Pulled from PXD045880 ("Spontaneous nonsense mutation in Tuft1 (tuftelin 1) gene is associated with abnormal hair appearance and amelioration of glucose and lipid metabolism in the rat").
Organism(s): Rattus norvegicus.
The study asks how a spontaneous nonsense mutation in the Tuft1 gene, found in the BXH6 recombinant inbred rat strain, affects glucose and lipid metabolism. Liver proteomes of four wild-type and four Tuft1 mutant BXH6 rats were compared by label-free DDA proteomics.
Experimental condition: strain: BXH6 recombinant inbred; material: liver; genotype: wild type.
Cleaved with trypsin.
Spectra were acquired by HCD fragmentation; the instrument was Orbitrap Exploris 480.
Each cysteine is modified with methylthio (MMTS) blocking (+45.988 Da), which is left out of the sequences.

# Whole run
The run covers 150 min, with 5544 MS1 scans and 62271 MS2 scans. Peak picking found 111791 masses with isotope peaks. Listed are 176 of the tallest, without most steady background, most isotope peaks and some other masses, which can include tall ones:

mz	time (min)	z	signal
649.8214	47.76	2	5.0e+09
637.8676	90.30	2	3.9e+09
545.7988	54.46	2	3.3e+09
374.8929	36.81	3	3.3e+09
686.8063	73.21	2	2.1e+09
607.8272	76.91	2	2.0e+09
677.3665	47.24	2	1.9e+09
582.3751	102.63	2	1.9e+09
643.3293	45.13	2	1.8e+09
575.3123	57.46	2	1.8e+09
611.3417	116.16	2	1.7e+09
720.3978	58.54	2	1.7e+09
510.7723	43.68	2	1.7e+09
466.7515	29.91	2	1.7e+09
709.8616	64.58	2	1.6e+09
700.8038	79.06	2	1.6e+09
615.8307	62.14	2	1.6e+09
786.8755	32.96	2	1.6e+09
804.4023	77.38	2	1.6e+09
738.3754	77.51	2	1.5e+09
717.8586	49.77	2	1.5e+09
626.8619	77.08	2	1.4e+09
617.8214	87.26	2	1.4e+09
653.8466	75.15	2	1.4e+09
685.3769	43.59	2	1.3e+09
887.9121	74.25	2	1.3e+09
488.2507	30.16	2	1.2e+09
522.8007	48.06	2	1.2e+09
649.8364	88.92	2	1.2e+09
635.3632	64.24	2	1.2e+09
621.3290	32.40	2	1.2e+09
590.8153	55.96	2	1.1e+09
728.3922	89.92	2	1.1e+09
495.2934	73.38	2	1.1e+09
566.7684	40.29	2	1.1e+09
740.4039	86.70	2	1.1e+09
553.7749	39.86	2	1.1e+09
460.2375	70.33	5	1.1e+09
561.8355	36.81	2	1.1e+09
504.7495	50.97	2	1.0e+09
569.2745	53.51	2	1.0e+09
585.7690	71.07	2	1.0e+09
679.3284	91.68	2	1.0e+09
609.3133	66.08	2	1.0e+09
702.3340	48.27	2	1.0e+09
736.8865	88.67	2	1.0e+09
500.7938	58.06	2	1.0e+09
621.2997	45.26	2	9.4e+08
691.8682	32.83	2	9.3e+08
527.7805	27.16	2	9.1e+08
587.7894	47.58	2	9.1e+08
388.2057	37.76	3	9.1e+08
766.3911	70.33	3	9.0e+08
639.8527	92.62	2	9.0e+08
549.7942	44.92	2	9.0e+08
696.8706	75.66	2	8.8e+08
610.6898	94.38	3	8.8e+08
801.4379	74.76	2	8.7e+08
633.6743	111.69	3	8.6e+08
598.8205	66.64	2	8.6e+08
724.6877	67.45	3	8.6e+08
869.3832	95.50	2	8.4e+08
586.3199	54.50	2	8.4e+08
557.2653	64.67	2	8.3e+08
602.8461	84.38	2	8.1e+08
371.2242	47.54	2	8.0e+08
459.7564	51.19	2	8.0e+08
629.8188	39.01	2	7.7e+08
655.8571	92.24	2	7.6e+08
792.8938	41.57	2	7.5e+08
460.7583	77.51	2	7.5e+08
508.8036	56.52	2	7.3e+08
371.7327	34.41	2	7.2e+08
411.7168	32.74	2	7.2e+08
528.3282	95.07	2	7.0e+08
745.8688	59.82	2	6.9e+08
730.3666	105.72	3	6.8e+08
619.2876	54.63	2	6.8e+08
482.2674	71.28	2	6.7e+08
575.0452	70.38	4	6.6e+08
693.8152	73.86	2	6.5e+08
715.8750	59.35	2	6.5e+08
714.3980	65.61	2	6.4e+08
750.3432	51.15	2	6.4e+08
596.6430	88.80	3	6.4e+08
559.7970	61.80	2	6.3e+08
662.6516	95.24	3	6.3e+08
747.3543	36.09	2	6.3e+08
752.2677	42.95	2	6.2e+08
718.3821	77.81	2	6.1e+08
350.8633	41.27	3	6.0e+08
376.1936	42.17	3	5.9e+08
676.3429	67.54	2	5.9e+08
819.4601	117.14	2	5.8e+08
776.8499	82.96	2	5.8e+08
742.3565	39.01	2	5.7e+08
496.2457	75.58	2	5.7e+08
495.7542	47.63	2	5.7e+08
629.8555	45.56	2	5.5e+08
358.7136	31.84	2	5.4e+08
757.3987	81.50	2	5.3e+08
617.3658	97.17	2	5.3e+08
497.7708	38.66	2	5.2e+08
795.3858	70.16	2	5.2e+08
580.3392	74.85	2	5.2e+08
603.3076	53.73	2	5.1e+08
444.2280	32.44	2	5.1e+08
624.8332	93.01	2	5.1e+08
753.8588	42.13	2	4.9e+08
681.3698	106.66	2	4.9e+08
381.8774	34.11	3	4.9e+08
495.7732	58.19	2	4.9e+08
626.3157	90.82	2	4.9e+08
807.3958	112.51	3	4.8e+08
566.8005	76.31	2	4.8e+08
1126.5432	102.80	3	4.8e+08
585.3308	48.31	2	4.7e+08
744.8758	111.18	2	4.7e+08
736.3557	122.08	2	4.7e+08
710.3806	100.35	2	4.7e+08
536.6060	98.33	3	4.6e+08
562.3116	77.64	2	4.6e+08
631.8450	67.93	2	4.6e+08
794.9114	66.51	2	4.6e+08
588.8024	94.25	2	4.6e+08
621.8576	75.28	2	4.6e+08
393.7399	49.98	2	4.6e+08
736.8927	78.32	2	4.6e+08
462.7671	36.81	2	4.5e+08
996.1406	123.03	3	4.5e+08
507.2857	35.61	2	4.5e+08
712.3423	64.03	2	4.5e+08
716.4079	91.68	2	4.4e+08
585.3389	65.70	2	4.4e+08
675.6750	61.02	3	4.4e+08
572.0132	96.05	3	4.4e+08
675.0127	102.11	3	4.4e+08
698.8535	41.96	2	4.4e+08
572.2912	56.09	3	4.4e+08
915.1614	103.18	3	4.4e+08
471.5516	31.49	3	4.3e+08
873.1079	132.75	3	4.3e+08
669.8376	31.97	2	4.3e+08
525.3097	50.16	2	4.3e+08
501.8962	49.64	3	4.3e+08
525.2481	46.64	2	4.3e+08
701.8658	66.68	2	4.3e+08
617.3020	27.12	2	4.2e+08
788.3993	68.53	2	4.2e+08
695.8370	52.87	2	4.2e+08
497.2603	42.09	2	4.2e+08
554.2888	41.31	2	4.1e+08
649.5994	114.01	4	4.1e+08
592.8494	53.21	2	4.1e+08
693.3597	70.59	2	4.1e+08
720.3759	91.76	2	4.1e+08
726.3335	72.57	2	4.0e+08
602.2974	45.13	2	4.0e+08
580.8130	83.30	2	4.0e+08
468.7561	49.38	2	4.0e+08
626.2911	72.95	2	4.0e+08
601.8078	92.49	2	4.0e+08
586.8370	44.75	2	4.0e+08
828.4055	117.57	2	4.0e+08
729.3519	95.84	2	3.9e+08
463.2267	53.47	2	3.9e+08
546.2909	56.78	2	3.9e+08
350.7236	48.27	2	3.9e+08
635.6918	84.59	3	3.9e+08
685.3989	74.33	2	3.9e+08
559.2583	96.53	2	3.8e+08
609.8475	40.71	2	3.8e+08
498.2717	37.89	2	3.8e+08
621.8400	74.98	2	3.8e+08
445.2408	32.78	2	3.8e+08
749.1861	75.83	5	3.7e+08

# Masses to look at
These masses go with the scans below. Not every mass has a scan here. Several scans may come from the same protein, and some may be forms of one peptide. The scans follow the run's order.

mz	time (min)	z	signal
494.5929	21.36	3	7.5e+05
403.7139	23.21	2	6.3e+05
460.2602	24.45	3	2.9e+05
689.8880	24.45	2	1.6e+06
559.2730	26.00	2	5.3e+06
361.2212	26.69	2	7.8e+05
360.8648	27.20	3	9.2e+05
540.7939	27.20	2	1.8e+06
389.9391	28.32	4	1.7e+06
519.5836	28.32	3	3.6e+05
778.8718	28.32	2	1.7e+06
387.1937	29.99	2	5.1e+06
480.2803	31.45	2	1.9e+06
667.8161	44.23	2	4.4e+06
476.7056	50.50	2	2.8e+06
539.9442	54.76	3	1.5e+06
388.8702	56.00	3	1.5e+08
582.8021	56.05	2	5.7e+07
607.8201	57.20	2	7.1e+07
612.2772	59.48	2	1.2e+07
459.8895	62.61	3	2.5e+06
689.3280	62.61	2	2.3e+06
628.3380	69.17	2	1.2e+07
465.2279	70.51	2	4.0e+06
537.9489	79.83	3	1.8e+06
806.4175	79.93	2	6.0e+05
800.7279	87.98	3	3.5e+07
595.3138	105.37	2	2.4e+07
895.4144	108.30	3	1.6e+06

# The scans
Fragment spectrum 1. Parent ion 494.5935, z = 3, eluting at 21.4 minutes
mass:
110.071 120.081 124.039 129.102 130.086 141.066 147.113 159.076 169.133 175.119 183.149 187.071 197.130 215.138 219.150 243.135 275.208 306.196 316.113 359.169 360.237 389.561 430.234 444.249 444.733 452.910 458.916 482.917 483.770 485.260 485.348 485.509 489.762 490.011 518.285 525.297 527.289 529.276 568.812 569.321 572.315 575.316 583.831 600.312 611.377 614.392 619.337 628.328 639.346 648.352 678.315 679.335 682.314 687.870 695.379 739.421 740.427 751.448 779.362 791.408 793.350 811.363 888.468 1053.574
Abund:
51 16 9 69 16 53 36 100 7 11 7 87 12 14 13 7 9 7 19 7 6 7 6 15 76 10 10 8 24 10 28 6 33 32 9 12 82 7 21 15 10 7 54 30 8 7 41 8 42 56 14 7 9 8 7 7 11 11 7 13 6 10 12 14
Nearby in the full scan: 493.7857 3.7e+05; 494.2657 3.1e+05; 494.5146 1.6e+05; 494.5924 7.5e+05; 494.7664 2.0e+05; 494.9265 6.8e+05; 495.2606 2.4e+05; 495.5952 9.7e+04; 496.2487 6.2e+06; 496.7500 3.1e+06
ID: GEELSSQHEPLKK
Confidence in the match: 99%
Other candidates: none found
Source protein: Solute carrier organic anion transporter family member 2B1 (Slco2b1, Q9JHI3)
Fragment assignments: 159.076 a2; 187.071 b2; 527.289 y9^2; 129.102 y1-H2O; 648.352 y11^2; 583.831 y10^2; 110.071 H immonium; 639.346 y11-H2O^2; 147.113 y1; 485.348 y4; 483.770 y8^2; 316.113 b3; 130.086 y1-NH3; 1053.574 y9; 215.138 EL-CO internal; 751.448 y6; 275.208 y2; 518.285 y9-H2O^2; 243.135 EL internal; 614.392 y5; 575.316 y10-NH3^2

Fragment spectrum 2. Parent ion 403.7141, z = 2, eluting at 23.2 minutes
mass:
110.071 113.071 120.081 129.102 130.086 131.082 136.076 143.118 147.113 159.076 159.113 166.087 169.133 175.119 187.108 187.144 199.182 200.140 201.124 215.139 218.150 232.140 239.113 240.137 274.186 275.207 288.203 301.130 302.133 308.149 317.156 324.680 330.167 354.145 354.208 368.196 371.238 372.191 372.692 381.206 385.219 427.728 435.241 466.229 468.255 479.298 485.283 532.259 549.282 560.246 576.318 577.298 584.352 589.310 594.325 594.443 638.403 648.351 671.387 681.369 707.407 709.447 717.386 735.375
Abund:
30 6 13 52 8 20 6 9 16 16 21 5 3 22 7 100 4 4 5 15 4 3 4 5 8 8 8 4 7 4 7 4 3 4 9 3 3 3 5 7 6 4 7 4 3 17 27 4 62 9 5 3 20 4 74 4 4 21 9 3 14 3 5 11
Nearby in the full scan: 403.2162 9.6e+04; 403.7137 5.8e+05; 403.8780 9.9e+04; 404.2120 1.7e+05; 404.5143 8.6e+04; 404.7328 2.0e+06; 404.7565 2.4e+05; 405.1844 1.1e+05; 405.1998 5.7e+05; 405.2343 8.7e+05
ID: ASVNM[Oxidation]LR
Confidence in the match: 99%
Other candidates: none found
Source protein: Large ribosomal subunit protein uL30 (Rpl7, P05426)
Fragment assignments: 549.282 y4; 485.283 y4-CH4SO; 175.119 y1; 648.351 y5; 131.082 a2; 584.352 y5-CH4SO; 159.076 b2; 735.375 y6; 671.387 y6-CH4SO; 288.203 y2; 435.241 y3; 240.137 b3-H2O; 532.259 y4-NH3; 324.680 y5^2; 368.196 y6^2; 372.191 b4; 371.238 y3-CH4SO

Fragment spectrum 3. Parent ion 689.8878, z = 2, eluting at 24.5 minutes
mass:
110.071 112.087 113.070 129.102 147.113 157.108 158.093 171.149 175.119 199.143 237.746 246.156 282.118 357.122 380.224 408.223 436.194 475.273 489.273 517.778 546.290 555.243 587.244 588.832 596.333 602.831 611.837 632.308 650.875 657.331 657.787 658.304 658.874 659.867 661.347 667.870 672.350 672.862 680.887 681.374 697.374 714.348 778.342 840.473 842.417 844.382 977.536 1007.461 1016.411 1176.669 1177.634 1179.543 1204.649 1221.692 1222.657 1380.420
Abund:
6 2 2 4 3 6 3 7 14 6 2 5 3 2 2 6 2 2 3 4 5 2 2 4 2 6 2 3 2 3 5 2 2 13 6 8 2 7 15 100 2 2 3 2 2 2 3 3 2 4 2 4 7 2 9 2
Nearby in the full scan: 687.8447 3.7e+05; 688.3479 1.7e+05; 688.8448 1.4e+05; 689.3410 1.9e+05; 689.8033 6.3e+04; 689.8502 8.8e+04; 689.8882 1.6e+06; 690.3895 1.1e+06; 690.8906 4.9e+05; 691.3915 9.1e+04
ID: RGLQQVTGHGGLR
Confidence in the match: 85%
Other candidates: none found
Source protein: NADH dehydrogenase [ubiquinone] 1 alpha subcomplex subunit 12 (Ndufa12, F1LXA0)
Fragment assignments: 681.374 prec-NH3^2; 680.887 prec-H2O^2; 175.119 y1; 1222.657 y12; 1204.649 b12; 602.831 b12^2; 110.071 H immonium; 157.108 y1-H2O; 546.290 b11^2; 517.778 b10^2; 1176.669 a12; 977.536 b9; 158.093 y1-NH3; 489.273 b9^2; 840.473 b8; 697.374 y7; 611.837 y12^2; 596.333 y6; 112.087 R-NH3 immonium

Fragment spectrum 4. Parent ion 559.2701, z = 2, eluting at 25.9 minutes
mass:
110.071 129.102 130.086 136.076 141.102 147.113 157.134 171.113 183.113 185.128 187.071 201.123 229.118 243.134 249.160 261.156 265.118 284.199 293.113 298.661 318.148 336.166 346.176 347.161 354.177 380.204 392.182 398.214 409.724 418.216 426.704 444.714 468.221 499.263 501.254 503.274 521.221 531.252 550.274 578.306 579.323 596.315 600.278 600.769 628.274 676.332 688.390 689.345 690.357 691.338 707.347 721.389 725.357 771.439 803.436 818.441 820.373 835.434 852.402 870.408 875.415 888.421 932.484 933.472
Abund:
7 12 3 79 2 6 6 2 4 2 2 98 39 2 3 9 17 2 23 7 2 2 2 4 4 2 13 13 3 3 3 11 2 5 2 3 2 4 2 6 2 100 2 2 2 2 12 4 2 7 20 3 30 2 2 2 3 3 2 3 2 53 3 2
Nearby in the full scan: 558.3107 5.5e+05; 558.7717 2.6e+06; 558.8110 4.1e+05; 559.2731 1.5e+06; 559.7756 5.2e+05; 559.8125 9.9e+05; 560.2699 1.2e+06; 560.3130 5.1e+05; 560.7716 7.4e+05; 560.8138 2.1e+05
ID: DLYEPTHGGK picked at isotope +1
Confidence in the match: 90%
Other candidates: none found
Fragment assignments: 596.315 y6; 201.123 a2; 136.076 Y immonium; 888.421 y8; 229.118 b2; 725.357 y7; 293.113 YE internal; 707.347 y7-H2O; 265.118 YE-CO internal; 398.214 y4; 392.182 b3; 129.102 y1-H2O; 444.714 y8^2; 261.156 y3; 298.661 y6^2; 110.071 H immonium; 578.306 y6-H2O; 147.113 y1; 499.263 y5; 354.177 y7-H2O^2; 870.408 y8-H2O; 130.086 y1-NH3; 336.166 PTH internal; 501.254 y9^2; 380.204 y4-H2O; 521.221 b4

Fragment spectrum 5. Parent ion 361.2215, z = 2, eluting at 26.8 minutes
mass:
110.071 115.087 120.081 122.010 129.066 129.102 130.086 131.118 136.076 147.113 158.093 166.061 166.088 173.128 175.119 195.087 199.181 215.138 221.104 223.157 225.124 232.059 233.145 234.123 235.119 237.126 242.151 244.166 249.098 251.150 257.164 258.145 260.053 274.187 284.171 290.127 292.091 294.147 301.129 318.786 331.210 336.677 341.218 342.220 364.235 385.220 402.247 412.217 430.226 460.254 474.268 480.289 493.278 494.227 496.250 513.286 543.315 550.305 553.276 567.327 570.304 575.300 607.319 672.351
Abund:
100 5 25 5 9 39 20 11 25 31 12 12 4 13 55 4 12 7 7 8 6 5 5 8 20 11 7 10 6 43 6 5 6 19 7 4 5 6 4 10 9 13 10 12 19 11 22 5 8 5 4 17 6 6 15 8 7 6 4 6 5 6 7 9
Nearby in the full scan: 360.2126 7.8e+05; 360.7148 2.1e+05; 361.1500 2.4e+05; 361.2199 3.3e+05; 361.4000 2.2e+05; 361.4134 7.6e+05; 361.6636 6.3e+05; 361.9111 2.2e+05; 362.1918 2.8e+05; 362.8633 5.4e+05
ID: GIAVHPK
Confidence in the match: 40%
Other candidates: none found
Source protein: Pro-epidermal growth factor (Egf, P07522), if the peptide is right
Fragment assignments: 110.071 H immonium; 129.102 y1-H2O; 147.113 y1; 130.086 y1-NH3; 480.289 y4; 341.218 b4; 244.166 y2; 242.151 b3

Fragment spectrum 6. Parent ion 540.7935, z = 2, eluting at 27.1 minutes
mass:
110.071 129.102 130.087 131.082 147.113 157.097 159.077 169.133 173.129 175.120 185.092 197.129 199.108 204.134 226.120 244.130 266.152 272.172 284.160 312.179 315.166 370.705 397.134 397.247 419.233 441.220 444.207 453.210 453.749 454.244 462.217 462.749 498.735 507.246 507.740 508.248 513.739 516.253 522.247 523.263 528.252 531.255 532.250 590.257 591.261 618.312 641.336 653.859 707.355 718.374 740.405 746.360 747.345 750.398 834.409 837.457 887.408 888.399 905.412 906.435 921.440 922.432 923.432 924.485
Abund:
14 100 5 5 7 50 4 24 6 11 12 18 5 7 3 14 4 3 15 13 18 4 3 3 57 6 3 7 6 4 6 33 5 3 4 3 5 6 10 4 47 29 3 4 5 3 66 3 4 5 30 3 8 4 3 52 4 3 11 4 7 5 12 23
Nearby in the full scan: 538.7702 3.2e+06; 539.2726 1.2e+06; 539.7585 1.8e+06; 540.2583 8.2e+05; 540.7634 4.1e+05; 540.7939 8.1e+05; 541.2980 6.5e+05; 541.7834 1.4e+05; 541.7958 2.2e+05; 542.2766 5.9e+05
ID: GVSPVISEHR
Confidence in the match: 99%
Other candidates: none found
Source protein: Ataxin 2 (Atxn2, A0A8I5ZRB2)
Fragment assignments: 129.102 a2; 641.336 y5; 419.233 y7^2; 837.457 y7; 157.097 b2; 528.252 y4; 462.749 y8^2; 740.405 y6; 169.133 PV-CO internal; 924.485 y8; 197.129 PV internal; 284.160 VSP internal; 244.130 b3; 110.071 H immonium; 312.179 y2; 185.092 SP internal; 175.120 y1; 441.220 y3; 453.749 y8-H2O^2; 266.152 VSP-H2O internal; 370.705 y6^2; 226.120 b3-H2O; 397.247 SPVI internal

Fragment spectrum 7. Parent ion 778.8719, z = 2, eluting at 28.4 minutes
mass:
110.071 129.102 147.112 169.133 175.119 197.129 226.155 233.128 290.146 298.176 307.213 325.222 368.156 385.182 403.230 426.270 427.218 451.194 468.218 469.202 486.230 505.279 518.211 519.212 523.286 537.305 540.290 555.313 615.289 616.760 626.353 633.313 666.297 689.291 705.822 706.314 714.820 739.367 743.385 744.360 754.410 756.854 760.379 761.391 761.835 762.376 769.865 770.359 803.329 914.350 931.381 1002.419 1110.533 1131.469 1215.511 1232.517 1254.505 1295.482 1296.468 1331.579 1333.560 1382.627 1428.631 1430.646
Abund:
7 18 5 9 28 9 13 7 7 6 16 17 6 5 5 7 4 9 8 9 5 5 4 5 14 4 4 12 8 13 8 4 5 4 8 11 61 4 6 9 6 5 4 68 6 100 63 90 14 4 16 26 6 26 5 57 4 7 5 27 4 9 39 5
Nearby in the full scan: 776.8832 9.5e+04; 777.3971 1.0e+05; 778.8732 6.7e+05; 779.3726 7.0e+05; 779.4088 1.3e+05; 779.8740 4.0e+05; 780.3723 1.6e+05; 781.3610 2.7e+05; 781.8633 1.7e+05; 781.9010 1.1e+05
ID: KPVTEAQNCHLDR
Confidence in the match: 99%
Other candidates: none found
Source protein: Inhibitor of carbonic anhydrase (Inhca, A0ABK0LXQ3)
Fragment assignments: 770.359 prec-NH3^2; 769.865 prec-H2O^2; 714.820 y12^2; 1232.517 y10; 1428.631 y12; 175.119 y1; 1331.579 y11; 1002.419 y8; 1131.469 y9; 325.222 b3; 307.213 b3-H2O; 931.381 y7; 803.329 y6; 226.155 b2; 616.760 y10^2; 555.313 b5; 706.314 y12-NH3^2; 1382.627 b12; 169.133 PV-CO internal; 197.129 PV internal; 626.353 b6; 705.822 y12-H2O^2; 290.146 y2; 426.270 b4; 110.071 H immonium; 754.410 b7; 298.176 PVT internal; 403.230 y3; 666.297 y11^2; 540.290 y4; 914.350 y7-NH3; 427.218 PVTE internal; 689.291 y5; 537.305 b5-H2O

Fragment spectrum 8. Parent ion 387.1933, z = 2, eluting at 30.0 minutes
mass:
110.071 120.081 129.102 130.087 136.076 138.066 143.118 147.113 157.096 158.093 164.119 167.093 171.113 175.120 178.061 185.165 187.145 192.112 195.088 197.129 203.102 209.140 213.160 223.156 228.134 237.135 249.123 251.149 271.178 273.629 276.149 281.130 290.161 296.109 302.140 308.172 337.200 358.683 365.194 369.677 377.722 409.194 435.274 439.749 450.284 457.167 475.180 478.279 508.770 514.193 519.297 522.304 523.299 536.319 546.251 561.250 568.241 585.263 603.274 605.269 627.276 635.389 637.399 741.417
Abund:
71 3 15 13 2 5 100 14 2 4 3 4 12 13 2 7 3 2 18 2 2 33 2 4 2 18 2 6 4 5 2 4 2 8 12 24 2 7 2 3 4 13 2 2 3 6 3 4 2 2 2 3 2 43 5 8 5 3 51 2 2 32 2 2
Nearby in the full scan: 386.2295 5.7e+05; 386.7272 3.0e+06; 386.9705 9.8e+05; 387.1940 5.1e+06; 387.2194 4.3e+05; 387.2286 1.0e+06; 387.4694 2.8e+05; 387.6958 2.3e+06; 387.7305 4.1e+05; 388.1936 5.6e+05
ID: GIGHLCK
Confidence in the match: 99%
Other candidates: none found
Source protein: L-serine dehydratase/L-threonine deaminase (Sds, P09367)
Fragment assignments: 143.118 a2; 110.071 H immonium; 603.274 y5; 308.172 IGH internal; 195.088 GH internal; 129.102 y1-H2O; 147.113 y1; 409.194 y3; 130.087 y1-NH3; 171.113 b2; 302.140 y5^2; 296.109 y2; 358.683 y6^2; 457.167 GHLC internal; 251.149 HL internal; 273.629 y4^2; 546.251 y4; 223.156 HL-CO internal; 167.093 GH-CO internal; 478.279 b5; 450.284 a5; 337.200 a4; 627.276 b6; 365.194 b4; 228.134 b3

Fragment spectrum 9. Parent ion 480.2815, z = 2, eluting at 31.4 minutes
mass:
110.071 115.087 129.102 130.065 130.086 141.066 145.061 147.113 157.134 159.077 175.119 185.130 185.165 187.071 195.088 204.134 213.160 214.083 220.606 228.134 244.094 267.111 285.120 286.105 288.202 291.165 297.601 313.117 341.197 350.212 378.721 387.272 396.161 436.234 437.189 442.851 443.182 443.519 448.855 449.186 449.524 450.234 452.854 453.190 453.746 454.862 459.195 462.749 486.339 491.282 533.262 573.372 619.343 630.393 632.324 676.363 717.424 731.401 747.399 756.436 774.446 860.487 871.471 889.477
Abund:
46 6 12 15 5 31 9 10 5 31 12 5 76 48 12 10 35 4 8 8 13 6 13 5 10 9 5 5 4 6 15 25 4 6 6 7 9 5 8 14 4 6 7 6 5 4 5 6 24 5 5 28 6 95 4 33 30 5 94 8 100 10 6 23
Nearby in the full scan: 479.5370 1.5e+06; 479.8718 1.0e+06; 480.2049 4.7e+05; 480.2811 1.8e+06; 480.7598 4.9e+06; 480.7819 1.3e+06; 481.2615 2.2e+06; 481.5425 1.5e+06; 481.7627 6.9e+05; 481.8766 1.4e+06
ID: VLAGGASIGSK
Confidence in the match: 99%
Other candidates: none found
Source protein: Solute carrier organic anion transporter family member 2B1 (Slco2b1, Q9JHI3)
Fragment assignments: 747.399 y9; 185.165 a2; 213.160 b2; 676.363 y8; 129.102 y1-H2O; 860.487 y10; 147.113 y1; 291.165 y3; 619.343 y7; 491.282 y5; 130.086 y1-NH3
Probably mixed in: ADGSGSVVLR (2+), giving 175.119 y1; 187.071 b2; 244.094 b3; 288.202 y2; 387.272 y3; 486.339 y4; 573.372 y5; 630.393 y6; 717.424 y7; 774.446 y8; 889.477 y9

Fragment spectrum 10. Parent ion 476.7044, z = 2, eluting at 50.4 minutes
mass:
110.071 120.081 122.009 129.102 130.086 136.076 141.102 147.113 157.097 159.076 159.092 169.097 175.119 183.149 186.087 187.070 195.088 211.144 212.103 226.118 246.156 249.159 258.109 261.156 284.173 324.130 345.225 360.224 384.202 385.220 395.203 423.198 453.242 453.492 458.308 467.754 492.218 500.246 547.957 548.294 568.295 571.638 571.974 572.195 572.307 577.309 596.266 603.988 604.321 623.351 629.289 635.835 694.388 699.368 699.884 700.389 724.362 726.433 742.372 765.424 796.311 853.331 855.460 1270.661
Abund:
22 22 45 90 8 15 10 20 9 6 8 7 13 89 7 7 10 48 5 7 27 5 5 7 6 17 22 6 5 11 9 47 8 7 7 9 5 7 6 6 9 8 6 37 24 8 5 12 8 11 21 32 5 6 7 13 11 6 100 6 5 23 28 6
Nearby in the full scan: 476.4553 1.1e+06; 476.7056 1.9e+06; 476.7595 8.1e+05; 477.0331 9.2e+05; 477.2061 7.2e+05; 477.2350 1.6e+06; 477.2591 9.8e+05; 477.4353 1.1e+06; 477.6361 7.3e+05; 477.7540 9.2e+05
ID: VGGVFHSTC
Confidence in the match: 90%
Other candidates: none found
Source protein: Mth938 domain-containing protein (Aamdc, A0A8I6GHU8)
Fragment assignments: 129.102 a2; 853.331 y8; 120.081 F immonium; 110.071 H immonium; 157.097 b2; 384.202 b8-H2O^2; 796.311 y7

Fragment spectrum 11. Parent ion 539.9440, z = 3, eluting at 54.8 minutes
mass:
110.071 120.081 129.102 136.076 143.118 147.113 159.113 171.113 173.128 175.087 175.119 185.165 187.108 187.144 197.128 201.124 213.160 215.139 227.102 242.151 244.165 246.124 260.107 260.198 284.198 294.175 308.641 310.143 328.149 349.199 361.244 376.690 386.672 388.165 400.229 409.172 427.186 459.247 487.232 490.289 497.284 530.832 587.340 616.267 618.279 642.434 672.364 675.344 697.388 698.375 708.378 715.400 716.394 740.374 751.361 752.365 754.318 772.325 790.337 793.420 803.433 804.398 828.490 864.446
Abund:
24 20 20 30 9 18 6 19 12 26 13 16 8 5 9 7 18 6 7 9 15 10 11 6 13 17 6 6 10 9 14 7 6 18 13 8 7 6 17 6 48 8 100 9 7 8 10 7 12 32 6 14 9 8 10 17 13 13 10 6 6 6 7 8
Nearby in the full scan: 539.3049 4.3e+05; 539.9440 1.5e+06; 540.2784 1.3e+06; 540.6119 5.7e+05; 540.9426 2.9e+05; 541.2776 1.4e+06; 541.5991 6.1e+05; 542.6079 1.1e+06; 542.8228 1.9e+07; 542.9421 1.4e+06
ID: MQQVESSLQPETLK
Confidence in the match: 99%
Other candidates: none found
Source protein: Serine protease inhibitor A3K (Serpina3k, P05545) (or a close relative)
Fragment assignments: 587.340 y5; 698.375 y6-NH3; 129.102 y1-H2O; 147.113 y1; 388.165 b3; 487.232 b4; 294.175 y5^2; 361.244 y3; 715.400 y6; 772.325 b7-H2O; 697.388 y6-H2O; 260.107 b2; 328.149 PET internal; 790.337 b7; 349.199 y6-H2O^2; 828.490 y7; 490.289 y4; 260.198 y2

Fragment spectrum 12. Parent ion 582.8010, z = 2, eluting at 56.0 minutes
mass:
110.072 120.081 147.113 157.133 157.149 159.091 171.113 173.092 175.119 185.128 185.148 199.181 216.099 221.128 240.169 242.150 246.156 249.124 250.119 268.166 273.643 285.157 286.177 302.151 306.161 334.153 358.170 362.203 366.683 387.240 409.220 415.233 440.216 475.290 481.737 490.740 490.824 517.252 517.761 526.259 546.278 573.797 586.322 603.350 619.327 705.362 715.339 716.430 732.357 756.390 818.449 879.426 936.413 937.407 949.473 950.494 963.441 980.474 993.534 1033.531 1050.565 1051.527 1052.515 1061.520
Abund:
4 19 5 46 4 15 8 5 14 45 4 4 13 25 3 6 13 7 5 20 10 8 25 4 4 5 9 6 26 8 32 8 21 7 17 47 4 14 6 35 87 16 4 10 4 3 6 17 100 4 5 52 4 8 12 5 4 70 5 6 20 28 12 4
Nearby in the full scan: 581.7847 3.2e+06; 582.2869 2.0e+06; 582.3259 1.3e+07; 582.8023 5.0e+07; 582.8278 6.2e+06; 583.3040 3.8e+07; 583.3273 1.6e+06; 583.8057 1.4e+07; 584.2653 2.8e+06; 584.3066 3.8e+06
ID: LATFWHYAR
Confidence in the match: 99%
Other candidates: none found
Source protein: ATP synthase F(0) complex subunit g, mitochondrial (Atp5mg, Q6PDU7)
Fragment assignments: 732.357 y5; 546.278 y4; 980.474 y7; 879.426 y6; 490.740 y7^2; 157.133 a2; 185.128 b2; 526.259 y8^2; 409.220 y3; 366.683 y5^2; 221.128 TF-CO internal; 286.177 b3; 440.216 y6^2; 268.166 b3-H2O; 120.081 F immonium; 481.737 y7-H2O^2; 573.797 prec-H2O^2; 159.091 W immonium; 517.252 y8-H2O^2; 175.119 y1; 246.156 y2; 273.643 y4^2; 358.170 y5-NH3^2; 415.233 b4-H2O; 249.124 TF internal; 334.153 FW internal; 173.092 AT internal; 110.072 H immonium; 756.390 b6; 306.161 FW-CO internal; 963.441 y7-NH3; 619.327 b5

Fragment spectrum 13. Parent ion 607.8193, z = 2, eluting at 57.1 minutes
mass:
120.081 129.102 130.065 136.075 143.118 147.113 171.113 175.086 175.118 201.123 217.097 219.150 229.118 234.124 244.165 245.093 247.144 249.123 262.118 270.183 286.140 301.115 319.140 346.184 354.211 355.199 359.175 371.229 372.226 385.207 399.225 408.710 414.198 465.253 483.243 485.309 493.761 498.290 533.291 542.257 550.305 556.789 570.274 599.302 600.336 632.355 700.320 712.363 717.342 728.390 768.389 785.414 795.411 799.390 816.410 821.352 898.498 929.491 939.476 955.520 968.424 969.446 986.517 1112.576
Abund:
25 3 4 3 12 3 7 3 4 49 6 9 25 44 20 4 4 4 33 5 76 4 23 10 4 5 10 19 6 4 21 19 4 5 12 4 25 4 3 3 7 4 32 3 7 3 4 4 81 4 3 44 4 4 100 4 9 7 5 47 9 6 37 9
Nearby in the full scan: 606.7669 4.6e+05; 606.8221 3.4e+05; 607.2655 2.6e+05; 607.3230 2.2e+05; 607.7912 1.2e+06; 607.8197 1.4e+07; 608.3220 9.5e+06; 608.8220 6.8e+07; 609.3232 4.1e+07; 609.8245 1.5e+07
ID: DLGIVFSHGNR
Confidence in the match: 99%
Other candidates: none found
Source protein: Cytochrome P450 2C6 (Cyp2c6, P05178)
Fragment assignments: 816.410 y7; 717.342 y6; 286.140 b3; 201.123 a2; 986.517 y9; 570.274 y5; 120.081 F immonium; 493.761 y9^2; 229.118 b2; 399.225 b4; 408.710 y7^2; 371.229 a4; 483.243 y4; 143.118 LG-CO internal; 346.184 y3; 359.175 y6^2; 219.150 VF-CO internal; 929.491 y8; 171.113 LG internal; 550.305 y10^2; 465.253 y8^2; 270.183 GIV internal; 175.118 y1; 498.290 b5; 799.390 y7-NH3; 700.320 y6-NH3; 247.144 VF internal; 599.302 prec-NH3^2

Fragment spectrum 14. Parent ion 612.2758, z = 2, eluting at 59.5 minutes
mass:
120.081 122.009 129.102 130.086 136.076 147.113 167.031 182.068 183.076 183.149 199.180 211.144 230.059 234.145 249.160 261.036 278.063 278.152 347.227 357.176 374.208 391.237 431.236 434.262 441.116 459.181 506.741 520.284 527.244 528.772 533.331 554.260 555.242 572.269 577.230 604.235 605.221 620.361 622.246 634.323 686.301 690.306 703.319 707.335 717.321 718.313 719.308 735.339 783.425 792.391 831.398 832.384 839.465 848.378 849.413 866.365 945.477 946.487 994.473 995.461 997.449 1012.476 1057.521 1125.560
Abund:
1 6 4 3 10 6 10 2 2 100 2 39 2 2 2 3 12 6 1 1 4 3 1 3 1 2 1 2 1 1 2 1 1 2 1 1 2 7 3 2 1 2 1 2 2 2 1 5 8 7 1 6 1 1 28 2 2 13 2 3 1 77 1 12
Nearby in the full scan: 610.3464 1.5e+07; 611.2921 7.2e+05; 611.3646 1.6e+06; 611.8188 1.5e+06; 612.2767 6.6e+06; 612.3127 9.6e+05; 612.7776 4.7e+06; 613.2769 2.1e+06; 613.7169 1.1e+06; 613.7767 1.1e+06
ID: CQYYSVSLSK
Confidence in the match: 99%
Other candidates: none found
Source protein: Dipeptidyl peptidase 4 (Dpp4, P14740)
Fragment assignments: 946.487 y8; 278.063 b2; 136.076 Y immonium; 783.425 y7; 620.361 y6; 147.113 y1; 122.009 a1; 129.102 y1-H2O; 434.262 y4; 261.036 b2-NH3; 130.086 y1-NH3; 234.145 y2; 533.331 y5; 347.227 y3; 528.772 y9-H2O^2; 1057.521 y9-NH3

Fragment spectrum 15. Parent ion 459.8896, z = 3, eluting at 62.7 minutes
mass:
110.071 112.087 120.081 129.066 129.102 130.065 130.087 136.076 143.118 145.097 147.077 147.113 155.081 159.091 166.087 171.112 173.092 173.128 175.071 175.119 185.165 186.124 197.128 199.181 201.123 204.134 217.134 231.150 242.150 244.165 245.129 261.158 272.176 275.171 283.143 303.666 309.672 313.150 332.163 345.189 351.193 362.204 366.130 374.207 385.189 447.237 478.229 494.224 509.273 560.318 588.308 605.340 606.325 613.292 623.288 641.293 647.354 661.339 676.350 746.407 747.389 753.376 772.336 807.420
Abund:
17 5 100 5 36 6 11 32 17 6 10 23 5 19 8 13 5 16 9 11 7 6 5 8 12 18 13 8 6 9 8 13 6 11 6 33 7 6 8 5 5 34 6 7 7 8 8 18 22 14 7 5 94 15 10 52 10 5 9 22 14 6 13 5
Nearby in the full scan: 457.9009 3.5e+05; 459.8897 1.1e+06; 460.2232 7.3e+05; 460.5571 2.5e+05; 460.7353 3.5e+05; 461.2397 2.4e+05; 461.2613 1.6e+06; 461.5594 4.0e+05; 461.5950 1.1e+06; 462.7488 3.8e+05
ID: KSDYFMPFSAGK
Confidence in the match: 99%
Other candidates: none found
Source protein: Cytochrome P450 2C6 (Cyp2c6, P05178) (or a close relative)
Fragment assignments: 120.081 F immonium; 606.325 y6; 641.293 b5; 129.102 y1-H2O; 362.204 y4; 303.666 y6^2; 136.076 Y immonium; 147.113 y1; 509.273 y5; 494.224 b4; 204.134 y2; 217.134 PF-CO internal; 772.336 b6; 275.171 y3; 130.087 y1-NH3; 623.288 b5-H2O; 245.129 PF internal; 332.163 PFS internal; 166.087 b3^2; 366.130 SDY internal; 186.124 y2-H2O; 313.150 b3-H2O; 173.092 y4-NH3^2; 129.066 AG internal

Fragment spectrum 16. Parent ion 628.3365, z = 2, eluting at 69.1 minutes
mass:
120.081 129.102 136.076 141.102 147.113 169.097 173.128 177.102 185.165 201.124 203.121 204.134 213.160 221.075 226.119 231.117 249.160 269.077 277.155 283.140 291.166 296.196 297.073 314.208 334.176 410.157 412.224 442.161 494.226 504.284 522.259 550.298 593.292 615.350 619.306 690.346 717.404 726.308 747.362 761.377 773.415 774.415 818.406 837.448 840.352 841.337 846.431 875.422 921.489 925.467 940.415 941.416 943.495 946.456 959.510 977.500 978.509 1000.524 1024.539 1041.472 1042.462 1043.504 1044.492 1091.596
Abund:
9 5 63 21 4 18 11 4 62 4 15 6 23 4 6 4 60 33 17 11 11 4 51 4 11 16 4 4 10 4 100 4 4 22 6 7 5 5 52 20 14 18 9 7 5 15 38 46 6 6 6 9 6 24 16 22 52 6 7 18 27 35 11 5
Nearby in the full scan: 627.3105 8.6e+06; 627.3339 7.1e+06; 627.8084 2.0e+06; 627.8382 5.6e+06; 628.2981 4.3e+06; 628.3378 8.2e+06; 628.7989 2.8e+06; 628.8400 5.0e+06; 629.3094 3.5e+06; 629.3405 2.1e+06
ID: VLPAGGPAVACVR
Confidence in the match: 99%
Other candidates: none found
Source protein: Inhibitor of carbonic anhydrase (Inhca, A0ABK0LXQ3)
Fragment assignments: 522.259 y11^2; 185.165 a2; 875.422 y9; 1043.504 y11; 946.456 y10; 213.160 b2; 761.377 y7; 283.140 PAGG internal; 494.226 y4; 818.406 y8; 226.119 PAG internal; 593.292 y5
Probably mixed in: CFIVGADNVGSK (2+), giving 147.113 y1; 291.166 y3; 297.073 b2; 410.157 b3; 619.306 y6; 690.346 y7; 747.362 y8; 846.431 y9; 959.510 y10

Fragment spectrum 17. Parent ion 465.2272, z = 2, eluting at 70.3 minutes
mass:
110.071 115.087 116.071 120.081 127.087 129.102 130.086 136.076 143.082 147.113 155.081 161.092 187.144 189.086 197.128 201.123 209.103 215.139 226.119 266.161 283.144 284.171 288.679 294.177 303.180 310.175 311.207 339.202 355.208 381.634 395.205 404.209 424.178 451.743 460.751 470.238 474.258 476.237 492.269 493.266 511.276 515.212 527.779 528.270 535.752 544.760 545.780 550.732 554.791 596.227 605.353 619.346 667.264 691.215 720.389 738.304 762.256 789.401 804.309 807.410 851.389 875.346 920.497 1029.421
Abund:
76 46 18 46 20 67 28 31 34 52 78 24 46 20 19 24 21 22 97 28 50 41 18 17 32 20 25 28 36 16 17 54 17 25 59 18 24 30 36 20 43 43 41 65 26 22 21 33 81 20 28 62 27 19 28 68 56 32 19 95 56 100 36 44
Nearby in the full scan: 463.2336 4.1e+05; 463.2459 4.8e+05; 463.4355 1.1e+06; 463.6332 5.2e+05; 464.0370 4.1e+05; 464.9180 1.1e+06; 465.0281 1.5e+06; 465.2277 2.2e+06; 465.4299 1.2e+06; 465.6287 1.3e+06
ID: no peptide assigned

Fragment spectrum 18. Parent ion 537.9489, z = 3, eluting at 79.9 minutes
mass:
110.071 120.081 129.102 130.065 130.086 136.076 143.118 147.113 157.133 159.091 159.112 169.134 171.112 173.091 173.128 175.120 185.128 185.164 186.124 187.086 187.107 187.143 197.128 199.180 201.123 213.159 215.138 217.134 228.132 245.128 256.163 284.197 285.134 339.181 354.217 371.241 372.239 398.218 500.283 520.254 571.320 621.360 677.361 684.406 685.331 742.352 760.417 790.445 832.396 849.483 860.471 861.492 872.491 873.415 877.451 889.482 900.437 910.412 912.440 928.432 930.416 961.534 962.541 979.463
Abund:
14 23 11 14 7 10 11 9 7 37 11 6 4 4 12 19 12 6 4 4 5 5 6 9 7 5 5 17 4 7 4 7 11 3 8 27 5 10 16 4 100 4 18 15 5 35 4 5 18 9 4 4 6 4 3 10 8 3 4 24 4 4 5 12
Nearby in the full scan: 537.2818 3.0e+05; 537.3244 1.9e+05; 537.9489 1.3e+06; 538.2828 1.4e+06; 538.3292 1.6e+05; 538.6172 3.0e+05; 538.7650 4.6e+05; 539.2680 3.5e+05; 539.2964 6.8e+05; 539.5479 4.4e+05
ID: FHLASADWIAEPVR
Confidence in the match: 99%
Other candidates: none found
Source protein: Large ribosomal subunit protein mL62 (Mrpl58, A0A8I6GEF9)
Fragment assignments: 571.320 y5; 159.091 W immonium; 742.352 b7; 371.241 y3; 928.432 b8; 120.081 F immonium; 175.120 y1; 500.283 y4; 684.406 y6; 110.071 H immonium; 185.128 LA internal; 285.134 b2; 398.218 b3; 354.217 y3-NH3; 900.437 a8; 157.133 LA-CO internal; 169.134 PV-CO internal; 197.128 PV internal; 186.124 y3^2

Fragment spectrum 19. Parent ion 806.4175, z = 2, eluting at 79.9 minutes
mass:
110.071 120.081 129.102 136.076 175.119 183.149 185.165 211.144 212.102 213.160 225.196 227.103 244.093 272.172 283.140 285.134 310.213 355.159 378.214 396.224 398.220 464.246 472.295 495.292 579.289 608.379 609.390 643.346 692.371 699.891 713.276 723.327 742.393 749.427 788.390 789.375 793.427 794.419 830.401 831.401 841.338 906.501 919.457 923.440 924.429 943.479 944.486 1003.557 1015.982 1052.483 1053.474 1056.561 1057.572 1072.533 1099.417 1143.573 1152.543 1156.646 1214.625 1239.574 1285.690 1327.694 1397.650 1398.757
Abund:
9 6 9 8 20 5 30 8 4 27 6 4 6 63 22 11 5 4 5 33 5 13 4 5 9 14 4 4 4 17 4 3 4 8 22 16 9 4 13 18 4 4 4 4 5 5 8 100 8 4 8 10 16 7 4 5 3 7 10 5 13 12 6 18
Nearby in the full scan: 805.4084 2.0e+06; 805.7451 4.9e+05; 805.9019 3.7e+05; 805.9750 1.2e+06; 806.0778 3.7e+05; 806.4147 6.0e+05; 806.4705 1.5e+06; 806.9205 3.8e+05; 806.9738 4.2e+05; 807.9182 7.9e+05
The same neutral mass as scan 18, in a different charge state and at about the same time. Shared peaks include that scan's b2, b3 and y1.
ID: FHLASADWIAEPVR
Confidence in the match: 70%
Other candidates: none found
Source protein: Large ribosomal subunit protein mL62 (Mrpl58, A0A8I6GEF9), if the peptide is right
Fragment assignments: 175.119 y1; 1327.694 y12; 285.134 b2; 1056.561 y9; 1214.625 y11; 110.071 H immonium; 120.081 F immonium; 398.220 b3; 1143.573 y10

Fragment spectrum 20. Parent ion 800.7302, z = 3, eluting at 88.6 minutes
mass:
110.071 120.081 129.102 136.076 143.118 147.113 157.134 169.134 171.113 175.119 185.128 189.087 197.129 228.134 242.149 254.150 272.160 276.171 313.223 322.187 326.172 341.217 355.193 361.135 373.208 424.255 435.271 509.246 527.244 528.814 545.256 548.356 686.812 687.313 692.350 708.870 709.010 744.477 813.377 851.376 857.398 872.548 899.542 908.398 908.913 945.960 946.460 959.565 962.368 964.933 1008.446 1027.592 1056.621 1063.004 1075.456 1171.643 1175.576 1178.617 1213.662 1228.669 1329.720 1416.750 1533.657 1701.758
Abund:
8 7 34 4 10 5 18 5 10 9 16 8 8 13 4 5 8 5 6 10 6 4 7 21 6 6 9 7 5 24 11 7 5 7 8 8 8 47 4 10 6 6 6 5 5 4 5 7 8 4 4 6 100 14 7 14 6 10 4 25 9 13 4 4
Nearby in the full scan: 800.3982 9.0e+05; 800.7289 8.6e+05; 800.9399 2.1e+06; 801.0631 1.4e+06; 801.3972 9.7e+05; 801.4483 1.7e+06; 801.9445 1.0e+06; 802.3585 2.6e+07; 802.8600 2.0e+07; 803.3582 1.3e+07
ID: KFPVLNPATEEVICHVEEGDK
Confidence in the match: 55%
Other candidates: KFPVINPATEEVICHVEEGDK, 35%
The I/L forms fit the peaks equally well.
Source protein: Aldehyde dehydrogenase 1A1 (Aldh1a1, P51647) (or a close relative)
Fragment assignments (first sequence): 129.102 y1-H2O; 1063.004 y19^2; 228.134 b4-NH3^2; 851.376 y15^2; 962.368 y8; 110.071 H immonium; 1075.456 y9; 120.081 F immonium; 908.398 y16^2; 276.171 b2; 147.113 y1; 964.933 y17^2; 813.377 y7; 1701.758 y15; 1533.657 y13

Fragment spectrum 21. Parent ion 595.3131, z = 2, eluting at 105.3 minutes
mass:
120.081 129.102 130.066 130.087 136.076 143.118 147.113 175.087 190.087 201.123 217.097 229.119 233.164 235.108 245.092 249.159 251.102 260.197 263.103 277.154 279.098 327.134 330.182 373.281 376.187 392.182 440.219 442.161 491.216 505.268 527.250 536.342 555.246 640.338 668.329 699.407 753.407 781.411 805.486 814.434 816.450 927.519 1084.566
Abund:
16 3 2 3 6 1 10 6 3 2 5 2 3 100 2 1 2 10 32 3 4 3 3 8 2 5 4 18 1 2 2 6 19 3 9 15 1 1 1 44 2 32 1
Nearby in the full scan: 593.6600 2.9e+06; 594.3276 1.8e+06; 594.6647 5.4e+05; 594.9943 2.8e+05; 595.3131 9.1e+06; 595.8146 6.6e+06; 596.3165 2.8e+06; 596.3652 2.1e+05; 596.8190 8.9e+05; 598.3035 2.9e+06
ID: DFIDYYLIK
Confidence in the match: 99%
Other candidates: none found
Source protein: Cytochrome P450 2C6 (Cyp2c6, P05178)
Fragment assignments: 235.108 a2; 814.434 y6; 927.519 y7; 263.103 b2; 555.246 IDYY internal; 442.161 DYY internal; 120.081 F immonium; 699.407 y5; 147.113 y1; 260.197 y2; 373.281 y3; 136.076 Y immonium; 536.342 y4; 392.182 IDY internal; 279.098 DY internal; 440.219 YYL internal; 130.087 y1-NH3; 129.102 y1-H2O; 327.134 YY internal; 277.154 YL internal; 376.187 b3; 229.119 ID internal; 245.092 b2-H2O; 201.123 ID-CO internal; 251.102 DY-CO internal; 491.216 b4; 249.159 YL-CO internal

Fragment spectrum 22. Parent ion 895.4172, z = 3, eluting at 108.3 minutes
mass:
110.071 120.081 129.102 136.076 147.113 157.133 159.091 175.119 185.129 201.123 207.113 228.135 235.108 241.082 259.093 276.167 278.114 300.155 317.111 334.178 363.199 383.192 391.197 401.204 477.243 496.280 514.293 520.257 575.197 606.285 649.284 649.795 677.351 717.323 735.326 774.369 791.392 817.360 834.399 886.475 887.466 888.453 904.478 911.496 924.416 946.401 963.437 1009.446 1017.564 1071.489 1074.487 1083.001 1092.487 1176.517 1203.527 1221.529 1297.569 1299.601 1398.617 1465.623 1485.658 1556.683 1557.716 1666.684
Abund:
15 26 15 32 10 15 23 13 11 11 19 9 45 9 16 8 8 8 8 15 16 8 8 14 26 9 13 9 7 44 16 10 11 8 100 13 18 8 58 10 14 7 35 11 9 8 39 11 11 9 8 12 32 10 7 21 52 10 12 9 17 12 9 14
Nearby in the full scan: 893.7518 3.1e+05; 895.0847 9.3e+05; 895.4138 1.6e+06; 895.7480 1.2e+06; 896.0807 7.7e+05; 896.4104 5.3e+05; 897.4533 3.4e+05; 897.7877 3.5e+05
ID: YAVWFGGSM[Oxidation]LASTPEFYQVCHTK
Confidence in the match: 90%
Other candidates: none found
Source protein: Actin-related protein 3 (Actr3, Q4V7C7)
Fragment assignments: 1297.569 y10; 235.108 b2; 136.076 Y immonium; 120.081 F immonium; 159.091 W immonium; 207.113 a2; 1485.658 y12; 649.284 y10^2; 129.102 y1-H2O; 110.071 H immonium; 334.178 b3; 1556.683 y13; 1398.617 y11; 1009.446 y18^2; 147.113 y1; 924.416 y7; 520.257 b4; 1071.489 y8; 391.197 YQV internal

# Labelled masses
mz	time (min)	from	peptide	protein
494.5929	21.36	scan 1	GEELSSQHEPLKK	Slco2b1
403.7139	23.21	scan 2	ASVNM[Oxidation]LR	Rpl7
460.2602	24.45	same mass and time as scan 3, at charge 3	RGLQQVTGHGGLR	Ndufa12
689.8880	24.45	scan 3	RGLQQVTGHGGLR	Ndufa12
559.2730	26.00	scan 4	DLYEPTHGGK picked at isotope +1	-
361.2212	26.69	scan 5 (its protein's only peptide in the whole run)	GIAVHPK (only a guess)	Egf, if the peptide is right (rests on one peptide)
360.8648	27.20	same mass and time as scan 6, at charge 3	GVSPVISEHR	Atxn2
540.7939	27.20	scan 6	GVSPVISEHR	Atxn2
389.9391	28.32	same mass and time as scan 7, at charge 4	KPVTEAQNCHLDR	Inhca
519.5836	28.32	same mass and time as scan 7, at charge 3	KPVTEAQNCHLDR	Inhca
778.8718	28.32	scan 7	KPVTEAQNCHLDR	Inhca
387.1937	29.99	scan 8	GIGHLCK	Sds
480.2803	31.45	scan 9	VLAGGASIGSK	Slco2b1
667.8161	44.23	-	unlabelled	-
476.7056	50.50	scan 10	VGGVFHSTC	Aamdc
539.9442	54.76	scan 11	MQQVESSLQPETLK	Serpina3k (or a close relative)
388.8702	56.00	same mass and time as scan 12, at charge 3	LATFWHYAR	Atp5mg
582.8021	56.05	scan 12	LATFWHYAR	Atp5mg
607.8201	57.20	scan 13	DLGIVFSHGNR	Cyp2c6
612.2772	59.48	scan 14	CQYYSVSLSK	Dpp4
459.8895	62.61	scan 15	KSDYFMPFSAGK	Cyp2c6 (or a close relative)
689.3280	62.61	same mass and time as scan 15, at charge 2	KSDYFMPFSAGK	Cyp2c6 (or a close relative)
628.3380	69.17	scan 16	VLPAGGPAVACVR	Inhca
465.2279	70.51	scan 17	unlabelled	-
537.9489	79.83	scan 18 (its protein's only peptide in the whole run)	FHLASADWIAEPVR	Mrpl58 (rests on one peptide)
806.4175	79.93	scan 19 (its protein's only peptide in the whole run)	FHLASADWIAEPVR (uncertain)	Mrpl58, if the peptide is right (rests on one peptide)
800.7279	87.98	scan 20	KFPVLNPATEEVICHVEEGDK (I or L uncertain)	Aldh1a1 (or a close relative)
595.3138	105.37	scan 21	DFIDYYLIK	Cyp2c6
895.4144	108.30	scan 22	YAVWFGGSM[Oxidation]LASTPEFYQVCHTK	Actr3

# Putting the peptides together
- Scans 1 and 9: 2 peptides of Solute carrier organic anion transporter family member 2B1 (Slco2b1, Q9JHI3). These scans cover residues 305-328 of its 682 residues.
- Scans 7 and 16: 2 peptides of Inhibitor of carbonic anhydrase (Inhca, A0ABK0LXQ3). These scans cover residues 156-168 and 699-711 of its 808 residues.
- Scans 13, 15 and 21: 3 peptides of Cytochrome P450 2C6 (Cyp2c6, P05178). These scans cover residues 109-119, 262-270 and 421-432 of its 490 residues. 1 of the peptides could also come from a close relative.